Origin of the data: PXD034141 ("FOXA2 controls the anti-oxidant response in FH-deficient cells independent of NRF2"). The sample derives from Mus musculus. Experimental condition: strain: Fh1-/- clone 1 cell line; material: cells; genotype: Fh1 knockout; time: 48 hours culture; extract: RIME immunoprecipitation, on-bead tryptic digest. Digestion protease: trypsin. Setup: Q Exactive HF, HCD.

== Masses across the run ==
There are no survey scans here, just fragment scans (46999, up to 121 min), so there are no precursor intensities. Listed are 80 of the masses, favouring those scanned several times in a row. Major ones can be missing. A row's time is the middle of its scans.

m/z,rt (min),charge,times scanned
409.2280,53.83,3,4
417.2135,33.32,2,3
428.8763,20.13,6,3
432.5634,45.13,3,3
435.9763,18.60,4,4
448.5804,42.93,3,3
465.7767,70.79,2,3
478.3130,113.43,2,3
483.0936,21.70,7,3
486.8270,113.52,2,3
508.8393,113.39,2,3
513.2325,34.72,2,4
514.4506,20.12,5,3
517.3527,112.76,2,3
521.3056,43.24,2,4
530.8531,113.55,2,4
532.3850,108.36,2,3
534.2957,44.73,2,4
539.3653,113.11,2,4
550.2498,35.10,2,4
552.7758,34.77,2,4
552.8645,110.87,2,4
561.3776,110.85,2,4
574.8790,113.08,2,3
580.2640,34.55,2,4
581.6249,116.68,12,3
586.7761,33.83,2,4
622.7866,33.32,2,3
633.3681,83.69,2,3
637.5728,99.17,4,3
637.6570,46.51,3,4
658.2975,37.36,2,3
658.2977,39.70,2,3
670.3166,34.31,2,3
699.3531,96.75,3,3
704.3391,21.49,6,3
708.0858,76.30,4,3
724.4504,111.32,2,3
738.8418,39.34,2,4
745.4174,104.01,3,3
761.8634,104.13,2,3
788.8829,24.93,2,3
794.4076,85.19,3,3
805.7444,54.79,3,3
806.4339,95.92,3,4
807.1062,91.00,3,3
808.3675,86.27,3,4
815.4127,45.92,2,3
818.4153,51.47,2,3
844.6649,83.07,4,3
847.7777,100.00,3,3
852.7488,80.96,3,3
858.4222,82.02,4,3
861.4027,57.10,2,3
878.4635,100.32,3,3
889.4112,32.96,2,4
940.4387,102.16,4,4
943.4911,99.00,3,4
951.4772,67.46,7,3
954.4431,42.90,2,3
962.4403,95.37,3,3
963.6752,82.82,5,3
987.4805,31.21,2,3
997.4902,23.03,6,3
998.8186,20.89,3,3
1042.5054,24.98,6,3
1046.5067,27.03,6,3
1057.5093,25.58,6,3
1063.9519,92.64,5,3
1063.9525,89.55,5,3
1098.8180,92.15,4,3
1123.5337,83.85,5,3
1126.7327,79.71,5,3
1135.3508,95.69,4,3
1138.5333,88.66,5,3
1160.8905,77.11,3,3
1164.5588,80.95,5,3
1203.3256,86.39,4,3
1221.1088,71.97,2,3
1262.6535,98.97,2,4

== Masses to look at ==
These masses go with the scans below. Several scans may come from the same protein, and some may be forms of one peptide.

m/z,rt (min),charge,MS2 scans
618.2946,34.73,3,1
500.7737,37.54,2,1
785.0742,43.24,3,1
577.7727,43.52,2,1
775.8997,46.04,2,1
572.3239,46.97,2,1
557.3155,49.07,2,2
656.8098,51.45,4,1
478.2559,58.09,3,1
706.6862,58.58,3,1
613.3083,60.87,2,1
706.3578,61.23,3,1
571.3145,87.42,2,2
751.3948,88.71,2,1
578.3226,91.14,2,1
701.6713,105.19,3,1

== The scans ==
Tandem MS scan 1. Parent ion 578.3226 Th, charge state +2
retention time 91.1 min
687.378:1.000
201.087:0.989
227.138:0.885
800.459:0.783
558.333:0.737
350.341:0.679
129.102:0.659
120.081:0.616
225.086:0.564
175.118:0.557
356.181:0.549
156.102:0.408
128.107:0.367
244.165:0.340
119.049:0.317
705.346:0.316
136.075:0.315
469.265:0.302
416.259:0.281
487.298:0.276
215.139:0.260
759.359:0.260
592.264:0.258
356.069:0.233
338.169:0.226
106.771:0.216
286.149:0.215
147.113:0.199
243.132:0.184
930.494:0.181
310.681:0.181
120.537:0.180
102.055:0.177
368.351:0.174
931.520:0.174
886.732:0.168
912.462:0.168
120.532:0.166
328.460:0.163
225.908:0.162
Sequence: (+42.01)-LAELEAALQR
Certainty: fairly confident
Explained peaks: 175.118 -> y1; 416.259 -> y3; 487.298 -> y4; 558.333 -> y5; 687.378 -> y6; 800.459 -> y7; 156.102 -> b1; 227.138 -> b2; 356.181 -> b3; 469.265 -> b4; 286.149 -> y2-NH3; 338.169 -> b3-H2O; 128.107 -> a1; 201.087 -> internal AE; 215.139 -> internal EL-CO; 243.132 -> internal EL; 102.055 -> imm(E)

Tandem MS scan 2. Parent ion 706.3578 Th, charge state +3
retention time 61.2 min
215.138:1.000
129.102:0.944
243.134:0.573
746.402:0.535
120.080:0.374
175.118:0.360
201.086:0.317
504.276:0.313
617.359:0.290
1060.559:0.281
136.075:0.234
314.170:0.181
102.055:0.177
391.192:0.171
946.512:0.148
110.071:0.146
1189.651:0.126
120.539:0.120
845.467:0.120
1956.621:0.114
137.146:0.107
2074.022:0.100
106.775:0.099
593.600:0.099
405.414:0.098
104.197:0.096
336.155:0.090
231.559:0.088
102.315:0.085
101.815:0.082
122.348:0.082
Sequence: LEAELDEEKNTVELLTDR
Certainty: confident
Explained peaks: 175.118 -> y1; 391.192 -> y3; 504.276 -> y4; 617.359 -> y5; 746.402 -> y6; 845.467 -> y7; 946.512 -> y8; 1060.559 -> y9; 243.134 -> b2; 314.170 -> b3; 215.138 -> a2; 201.086 -> internal EA; 102.055 -> imm(E)

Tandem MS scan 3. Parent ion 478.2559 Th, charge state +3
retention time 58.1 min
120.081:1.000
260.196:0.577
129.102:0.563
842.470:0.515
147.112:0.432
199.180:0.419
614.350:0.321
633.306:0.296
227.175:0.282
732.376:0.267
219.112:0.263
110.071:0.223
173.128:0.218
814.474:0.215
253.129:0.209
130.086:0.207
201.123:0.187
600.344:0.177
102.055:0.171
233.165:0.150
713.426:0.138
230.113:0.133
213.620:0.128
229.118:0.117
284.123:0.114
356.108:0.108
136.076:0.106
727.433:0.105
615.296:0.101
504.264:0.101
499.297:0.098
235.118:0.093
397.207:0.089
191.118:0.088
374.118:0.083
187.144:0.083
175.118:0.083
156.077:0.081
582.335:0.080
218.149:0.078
Sequence: TQTAVSIVEEDLK
Certainty: confident
Explained peaks: 147.112 -> y1; 260.196 -> y2; 504.264 -> y4; 633.306 -> y5; 732.376 -> y6; 230.113 -> b2; 129.102 -> y1-H2O; 130.086 -> y1-NH3; 615.296 -> y5-H2O; 356.108 -> internal EED-H2O; 374.118 -> internal EED; 102.055 -> imm(E)

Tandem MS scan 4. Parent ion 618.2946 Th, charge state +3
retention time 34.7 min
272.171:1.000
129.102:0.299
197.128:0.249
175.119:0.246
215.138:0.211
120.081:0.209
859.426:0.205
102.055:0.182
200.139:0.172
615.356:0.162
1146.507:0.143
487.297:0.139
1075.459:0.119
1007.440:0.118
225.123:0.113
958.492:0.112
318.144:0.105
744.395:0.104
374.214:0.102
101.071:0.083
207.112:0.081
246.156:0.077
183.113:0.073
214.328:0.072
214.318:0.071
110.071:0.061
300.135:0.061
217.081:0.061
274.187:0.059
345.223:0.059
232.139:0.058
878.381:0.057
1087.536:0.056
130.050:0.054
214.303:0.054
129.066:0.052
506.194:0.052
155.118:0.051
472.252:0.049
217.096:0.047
Sequence: ELEEQHEVN(+0.98)EQLQAR
Certainty: confident
Explained peaks: 175.119 -> y1; 246.156 -> y2; 374.214 -> y3; 487.297 -> y4; 615.356 -> y5; 744.395 -> y6; 859.426 -> y7; 958.492 -> y8; 1087.536 -> y9; 225.123 -> b2-H2O; 102.055 -> a1; 215.138 -> a2; 101.071 -> imm(Q); 110.071 -> imm(H)

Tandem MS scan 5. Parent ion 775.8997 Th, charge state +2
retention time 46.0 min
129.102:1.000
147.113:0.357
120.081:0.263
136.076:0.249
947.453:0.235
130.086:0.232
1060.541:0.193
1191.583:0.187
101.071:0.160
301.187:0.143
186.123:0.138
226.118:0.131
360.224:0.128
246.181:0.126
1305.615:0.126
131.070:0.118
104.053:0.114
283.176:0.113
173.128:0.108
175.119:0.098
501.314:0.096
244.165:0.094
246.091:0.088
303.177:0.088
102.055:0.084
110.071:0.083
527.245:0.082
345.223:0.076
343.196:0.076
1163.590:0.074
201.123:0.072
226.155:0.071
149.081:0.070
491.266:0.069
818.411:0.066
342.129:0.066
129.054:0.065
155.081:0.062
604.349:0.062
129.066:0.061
Sequence: QLREYQELMNVK
Certainty: confident
Explained peaks: 147.113 -> y1; 246.181 -> y2; 360.224 -> y3; 491.266 -> y4; 604.349 -> y5; 818.411 -> b6; 947.453 -> b7; 1060.541 -> b8; 1191.583 -> b9; 1305.615 -> b10; 129.102 -> y1-H2O; 130.086 -> y1-NH3; 343.196 -> y3-NH3; 101.071 -> a1; 1163.590 -> a9; 246.091 -> internal MN; 102.055 -> imm(E); 104.053 -> imm(M); 136.076 -> imm(Y)

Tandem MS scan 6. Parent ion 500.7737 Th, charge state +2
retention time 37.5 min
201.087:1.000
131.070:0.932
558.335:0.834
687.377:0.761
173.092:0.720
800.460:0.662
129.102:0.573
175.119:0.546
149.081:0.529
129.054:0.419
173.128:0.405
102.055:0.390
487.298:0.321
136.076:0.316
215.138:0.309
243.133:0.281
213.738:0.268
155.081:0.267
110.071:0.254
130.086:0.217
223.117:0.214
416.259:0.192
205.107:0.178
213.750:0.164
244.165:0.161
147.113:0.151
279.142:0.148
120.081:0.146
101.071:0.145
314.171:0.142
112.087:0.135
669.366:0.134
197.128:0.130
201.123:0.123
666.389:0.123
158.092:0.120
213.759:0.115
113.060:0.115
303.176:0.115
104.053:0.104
Compared with scan 1, this peptide measures about 155.10 Da lighter. Shared peaks include scan 1's y1, y3, y4, y5, y6 and y7. Moved by the same mass: scan 1's b3 to 201.087 (b2 here), b4 to 314.171 (b3 here).
Sequence: AELEAALQR
Certainty: confident
Explained peaks: 175.119 -> y1; 303.176 -> y2; 416.259 -> y3; 487.298 -> y4; 558.335 -> y5; 687.377 -> y6; 800.460 -> y7; 201.087 -> b2; 314.171 -> b3; 158.092 -> y1-NH3; 669.366 -> y6-H2O; 173.092 -> a2; 215.138 -> internal EL-CO; 243.133 -> internal EL; 101.071 -> imm(Q); 102.055 -> imm(E); 112.087 -> imm(R-NH3)

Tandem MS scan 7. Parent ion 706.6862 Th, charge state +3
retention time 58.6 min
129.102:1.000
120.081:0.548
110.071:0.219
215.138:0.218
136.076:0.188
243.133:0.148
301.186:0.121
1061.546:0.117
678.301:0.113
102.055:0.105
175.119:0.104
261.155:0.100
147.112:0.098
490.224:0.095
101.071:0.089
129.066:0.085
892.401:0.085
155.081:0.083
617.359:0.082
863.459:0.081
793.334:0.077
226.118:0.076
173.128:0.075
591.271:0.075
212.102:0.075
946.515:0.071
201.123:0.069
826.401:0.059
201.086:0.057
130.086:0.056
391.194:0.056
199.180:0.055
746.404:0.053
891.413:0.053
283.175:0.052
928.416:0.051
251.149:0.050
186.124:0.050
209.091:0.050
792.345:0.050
Against scan 2, this peptide measures about 0.99 Da heavier. Recurring here: that scan's b2, y1, y3, y5, y6 and y8. Moved by the same mass: scan 2's y9 to 1061.546.
Sequence: LEAELDEEKN(+0.98)TVELLTDR
Certainty: fairly confident
Explained peaks: 175.119 -> y1; 391.194 -> y3; 617.359 -> y5; 746.404 -> y6; 946.515 -> y8; 1061.546 -> y9; 243.133 -> b2; 215.138 -> a2; 102.055 -> imm(E)

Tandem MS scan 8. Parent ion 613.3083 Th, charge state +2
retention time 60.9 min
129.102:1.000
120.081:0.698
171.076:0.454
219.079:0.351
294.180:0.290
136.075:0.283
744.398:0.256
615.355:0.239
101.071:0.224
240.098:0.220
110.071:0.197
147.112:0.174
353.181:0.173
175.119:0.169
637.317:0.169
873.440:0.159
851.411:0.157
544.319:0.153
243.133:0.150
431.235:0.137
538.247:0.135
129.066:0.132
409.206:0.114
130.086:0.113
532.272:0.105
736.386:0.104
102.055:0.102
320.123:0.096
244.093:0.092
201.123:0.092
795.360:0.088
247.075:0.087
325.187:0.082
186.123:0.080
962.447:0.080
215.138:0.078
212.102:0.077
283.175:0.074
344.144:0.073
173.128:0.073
Sequence: (-17.03)-QQLEEALNAAR
Certainty: confident
Explained peaks: 175.119 -> y1; 431.235 -> y4; 544.319 -> y5; 615.355 -> y6; 744.398 -> y7; 873.440 -> y8; 240.098 -> b2; 353.181 -> b3; 962.447 -> b9-H2O; 212.102 -> a2; 325.187 -> a3; 101.071 -> imm(Q); 102.055 -> imm(E)

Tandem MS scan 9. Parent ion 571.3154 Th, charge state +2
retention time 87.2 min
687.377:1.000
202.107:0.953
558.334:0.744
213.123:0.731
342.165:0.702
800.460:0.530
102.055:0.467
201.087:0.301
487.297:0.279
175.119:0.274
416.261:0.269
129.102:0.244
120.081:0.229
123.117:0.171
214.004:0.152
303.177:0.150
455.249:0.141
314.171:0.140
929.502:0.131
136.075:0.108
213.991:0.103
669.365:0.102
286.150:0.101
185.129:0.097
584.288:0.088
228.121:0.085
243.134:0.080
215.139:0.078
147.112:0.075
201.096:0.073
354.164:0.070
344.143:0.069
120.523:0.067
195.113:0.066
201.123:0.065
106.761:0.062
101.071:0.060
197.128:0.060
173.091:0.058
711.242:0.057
Against scan 1, the neutral mass is about 14.01 Da lighter. Recurring here: scan 1's y1, y3, y4, y5, y6 and y7. Moved by the same mass: that scan's b2 to 213.123, b3 to 342.165, b4 to 455.249.
Sequence: (+27.99)-LAELEAALQR
Certainty: fairly confident
Explained peaks: 175.119 -> y1; 303.177 -> y2; 416.261 -> y3; 487.297 -> y4; 558.334 -> y5; 687.377 -> y6; 800.460 -> y7; 929.502 -> y8; 213.123 -> b2; 342.165 -> b3; 455.249 -> b4; 584.288 -> b5; 286.150 -> y2-NH3; 669.365 -> y6-H2O; 195.113 -> b2-H2O; 185.129 -> a2; 314.171 -> a3; 173.091 -> internal AE-CO; 201.087 -> internal AE; 215.139 -> internal EL-CO; 243.134 -> internal EL; 101.071 -> imm(Q); 102.055 -> imm(E)

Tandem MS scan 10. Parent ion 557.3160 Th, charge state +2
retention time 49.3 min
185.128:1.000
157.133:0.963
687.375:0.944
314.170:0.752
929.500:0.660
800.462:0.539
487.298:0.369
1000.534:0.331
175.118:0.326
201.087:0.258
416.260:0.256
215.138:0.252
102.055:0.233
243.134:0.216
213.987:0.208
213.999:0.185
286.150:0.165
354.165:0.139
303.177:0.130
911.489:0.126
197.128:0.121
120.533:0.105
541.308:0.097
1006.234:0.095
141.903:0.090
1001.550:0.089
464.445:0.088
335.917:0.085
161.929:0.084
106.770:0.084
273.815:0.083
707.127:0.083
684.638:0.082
Compared with scan 9, the neutral mass is about 28.00 Da lighter. Recurring here: that scan's y1, y2, y3, y4, y6, y7 and y8. Moved by the same mass: that scan's b2 to 185.128, b3 to 314.170.
Sequence: LAELEAALQR
Certainty: confident
Explained peaks: 175.118 -> y1; 303.177 -> y2; 416.260 -> y3; 487.298 -> y4; 687.375 -> y6; 800.462 -> y7; 929.500 -> y8; 1000.534 -> y9; 185.128 -> b2; 314.170 -> b3; 286.150 -> y2-NH3; 541.308 -> y5-NH3; 911.489 -> y8-H2O; 157.133 -> a2; 201.087 -> internal AE; 215.138 -> internal EL-CO; 243.134 -> internal EL; 102.055 -> imm(E)

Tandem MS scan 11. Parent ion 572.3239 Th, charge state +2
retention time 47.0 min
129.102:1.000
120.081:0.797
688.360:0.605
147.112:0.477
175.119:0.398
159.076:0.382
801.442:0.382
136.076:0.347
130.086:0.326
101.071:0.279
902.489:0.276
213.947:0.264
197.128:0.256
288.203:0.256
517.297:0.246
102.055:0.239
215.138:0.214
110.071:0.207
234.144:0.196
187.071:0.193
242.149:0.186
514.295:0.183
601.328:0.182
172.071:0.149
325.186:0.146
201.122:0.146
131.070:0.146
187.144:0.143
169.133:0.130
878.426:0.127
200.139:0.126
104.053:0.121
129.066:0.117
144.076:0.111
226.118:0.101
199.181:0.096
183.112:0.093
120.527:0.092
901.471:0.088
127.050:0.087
Sequence: GALTLSSPEIR
Certainty: confident
Explained peaks: 175.119 -> y1; 288.203 -> y2; 514.295 -> y4; 601.328 -> y5; 688.360 -> y6; 801.442 -> y7; 902.489 -> y8; 129.066 -> b2; 242.149 -> b3; 325.186 -> b4-H2O; 101.071 -> a2; 102.055 -> imm(E)

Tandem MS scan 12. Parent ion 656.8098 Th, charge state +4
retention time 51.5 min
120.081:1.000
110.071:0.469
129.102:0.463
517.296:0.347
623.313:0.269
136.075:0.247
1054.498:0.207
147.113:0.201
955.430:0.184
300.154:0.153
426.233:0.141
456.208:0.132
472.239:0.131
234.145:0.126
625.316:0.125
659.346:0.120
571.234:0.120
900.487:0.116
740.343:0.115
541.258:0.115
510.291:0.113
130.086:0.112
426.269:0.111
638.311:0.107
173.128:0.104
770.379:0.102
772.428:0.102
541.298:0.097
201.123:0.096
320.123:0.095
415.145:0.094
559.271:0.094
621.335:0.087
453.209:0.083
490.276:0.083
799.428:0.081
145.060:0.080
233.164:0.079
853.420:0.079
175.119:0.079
Sequence: AVHTVDFTADNYHVVSGADDYTVK
Certainty: fairly confident
Explained peaks: 147.113 -> y1; 510.291 -> y4; 625.316 -> y5; 740.343 -> y6; 955.430 -> y9; 1054.498 -> y10; 623.313 -> b6; 770.379 -> b7; 129.102 -> y1-H2O; 130.086 -> y1-NH3; 490.276 -> b5-H2O; 853.420 -> b8-H2O; 145.060 -> internal SG; 173.128 -> internal TV-CO; 201.123 -> internal TV; 453.209 -> internal HTVD; 110.071 -> imm(H); 120.081 -> imm(F); 136.075 -> imm(Y)

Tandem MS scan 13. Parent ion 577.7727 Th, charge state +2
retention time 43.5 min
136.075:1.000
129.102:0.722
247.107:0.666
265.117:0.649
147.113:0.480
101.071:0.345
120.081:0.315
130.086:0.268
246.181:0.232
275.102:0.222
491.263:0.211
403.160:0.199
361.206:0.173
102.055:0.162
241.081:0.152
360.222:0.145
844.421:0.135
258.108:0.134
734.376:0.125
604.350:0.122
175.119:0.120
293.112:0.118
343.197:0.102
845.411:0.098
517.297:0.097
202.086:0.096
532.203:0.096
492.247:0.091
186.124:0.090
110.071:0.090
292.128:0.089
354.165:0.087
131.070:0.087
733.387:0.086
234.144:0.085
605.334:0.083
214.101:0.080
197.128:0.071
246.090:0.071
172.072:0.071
Sequence: EYQELMN(+0.98)VK
Certainty: leaning
Explained peaks: 147.113 -> y1; 246.181 -> y2; 361.206 -> y3; 492.247 -> y4; 605.334 -> y5; 734.376 -> y6; 293.112 -> b2; 129.102 -> y1-H2O; 130.086 -> y1-NH3; 343.197 -> y3-H2O; 844.421 -> y7-H2O; 845.411 -> y7-NH3; 275.102 -> b2-H2O; 403.160 -> b3-H2O; 532.203 -> b4-H2O; 102.055 -> a1; 265.117 -> a2; 258.108 -> internal QE; 292.128 -> internal YQ; 101.071 -> imm(Q); 136.075 -> imm(Y)

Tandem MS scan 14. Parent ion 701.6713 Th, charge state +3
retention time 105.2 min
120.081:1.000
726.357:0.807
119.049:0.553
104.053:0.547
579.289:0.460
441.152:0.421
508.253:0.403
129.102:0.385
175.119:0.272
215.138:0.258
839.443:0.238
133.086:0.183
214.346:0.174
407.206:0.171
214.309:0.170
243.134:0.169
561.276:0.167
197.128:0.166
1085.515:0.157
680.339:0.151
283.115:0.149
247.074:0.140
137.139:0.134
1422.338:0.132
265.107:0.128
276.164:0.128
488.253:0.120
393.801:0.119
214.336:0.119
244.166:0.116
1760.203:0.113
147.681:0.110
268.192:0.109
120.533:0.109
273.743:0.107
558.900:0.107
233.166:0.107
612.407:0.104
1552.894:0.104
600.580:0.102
Sequence: ELLETLGMMDMLFATMTR
Certainty: confident
Explained peaks: 175.119 -> y1; 276.164 -> y2; 407.206 -> y3; 508.253 -> y4; 579.289 -> y5; 726.357 -> y6; 839.443 -> y7; 1085.515 -> y9; 243.134 -> b2; 561.276 -> y5-H2O; 215.138 -> a2; 247.074 -> internal MD; 104.053 -> imm(M); 120.081 -> imm(F)

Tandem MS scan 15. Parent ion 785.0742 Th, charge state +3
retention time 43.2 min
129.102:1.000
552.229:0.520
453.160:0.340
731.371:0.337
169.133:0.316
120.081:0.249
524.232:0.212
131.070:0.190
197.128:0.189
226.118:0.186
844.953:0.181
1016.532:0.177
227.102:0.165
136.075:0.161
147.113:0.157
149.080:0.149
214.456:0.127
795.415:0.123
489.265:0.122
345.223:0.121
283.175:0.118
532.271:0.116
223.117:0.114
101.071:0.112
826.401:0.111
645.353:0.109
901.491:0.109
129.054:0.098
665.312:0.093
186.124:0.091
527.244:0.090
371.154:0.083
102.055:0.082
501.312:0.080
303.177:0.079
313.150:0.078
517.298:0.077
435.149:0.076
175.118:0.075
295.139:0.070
Sequence: (-17.03)-QDEPVIVKPMPGRPNTQNPPR
Certainty: fairly confident
Explained peaks: 175.118 -> y1; 731.371 -> y13++; 795.415 -> y14++; 844.953 -> y15++; 901.491 -> y16++; 453.160 -> b4; 552.229 -> b5; 665.312 -> b6; 435.149 -> b4-H2O; 524.232 -> a5; 295.139 -> internal PNT-H2O; 313.150 -> internal PNT; 101.071 -> imm(Q); 102.055 -> imm(E)

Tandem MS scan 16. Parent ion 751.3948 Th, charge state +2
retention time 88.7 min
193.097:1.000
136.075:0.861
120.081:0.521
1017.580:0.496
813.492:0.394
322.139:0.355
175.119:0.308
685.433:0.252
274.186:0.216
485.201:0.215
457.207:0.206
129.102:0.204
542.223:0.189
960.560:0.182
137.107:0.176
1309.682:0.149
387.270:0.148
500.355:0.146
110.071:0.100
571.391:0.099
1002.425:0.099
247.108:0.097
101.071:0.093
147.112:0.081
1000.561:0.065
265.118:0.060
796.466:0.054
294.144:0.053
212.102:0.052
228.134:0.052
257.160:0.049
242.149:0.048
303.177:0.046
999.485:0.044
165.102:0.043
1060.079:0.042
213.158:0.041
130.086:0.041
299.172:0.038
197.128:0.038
Sequence: no reliable match

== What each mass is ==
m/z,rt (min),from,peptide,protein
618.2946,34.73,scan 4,ELEEQHEVN(+0.98)EQLQAR,Cgn
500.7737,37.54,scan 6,AELEAALQR,Krt8 (or a close relative)
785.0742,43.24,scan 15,(-17.03)-QDEPVIVKPMPGRPNTQNPPR,Mia3
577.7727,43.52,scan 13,EYQELMN(+0.98)VK (uncertain),"Krt8 (or a close relative), if the peptide is right"
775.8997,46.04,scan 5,QLREYQELMNVK,Krt8 (or a close relative)
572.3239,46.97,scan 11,GALTLSSPEIR,Dis3
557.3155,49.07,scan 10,LAELEAALQR,Krt8 (or a close relative)
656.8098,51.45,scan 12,AVHTVDFTADNYHVVSGADDYTVK,Utp15
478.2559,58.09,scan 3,TQTAVSIVEEDLK,Mia3
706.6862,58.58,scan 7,LEAELDEEKN(+0.98)TVELLTDR,Cgn
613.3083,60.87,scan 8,(-17.03)-QQLEEALNAAR,a variant or close relative of Cgn
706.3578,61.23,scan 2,LEAELDEEKNTVELLTDR,Cgn
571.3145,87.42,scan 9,(+27.99)-LAELEAALQR,Krt8 (or a close relative)
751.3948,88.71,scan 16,unknown,-
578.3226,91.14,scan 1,(+42.01)-LAELEAALQR,Krt8 (or a close relative)
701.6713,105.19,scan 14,ELLETLGMMDMLFATMTR,Utp15

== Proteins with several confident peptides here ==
- Scans 1, 5, 6, 9 and 10: 3 peptides of Keratin, type II cytoskeletal 8 (Krt8, P11679). These scans cover residues 359-368 and 376-387 of its 490 residues. 2 of the peptides could also come from a close relative. Scan 13 may belong here too.
- Scans 2, 4, 7 and 8: 3 peptides of Cingulin (Cgn, P59242) or of its close relatives.
- Scans 3 and 15: 2 peptides of Transport and Golgi organization protein 1 homolog (Mia3, Q8BI84). These scans cover residues 1487-1499 and 1664-1684 of its 1930 residues.
- Scans 12 and 14: 2 peptides of U3 small nucleolar RNA-associated protein 15 homolog (Utp15, Q8C7V3). These scans cover residues 124-147 and 479-496 of its 528 residues.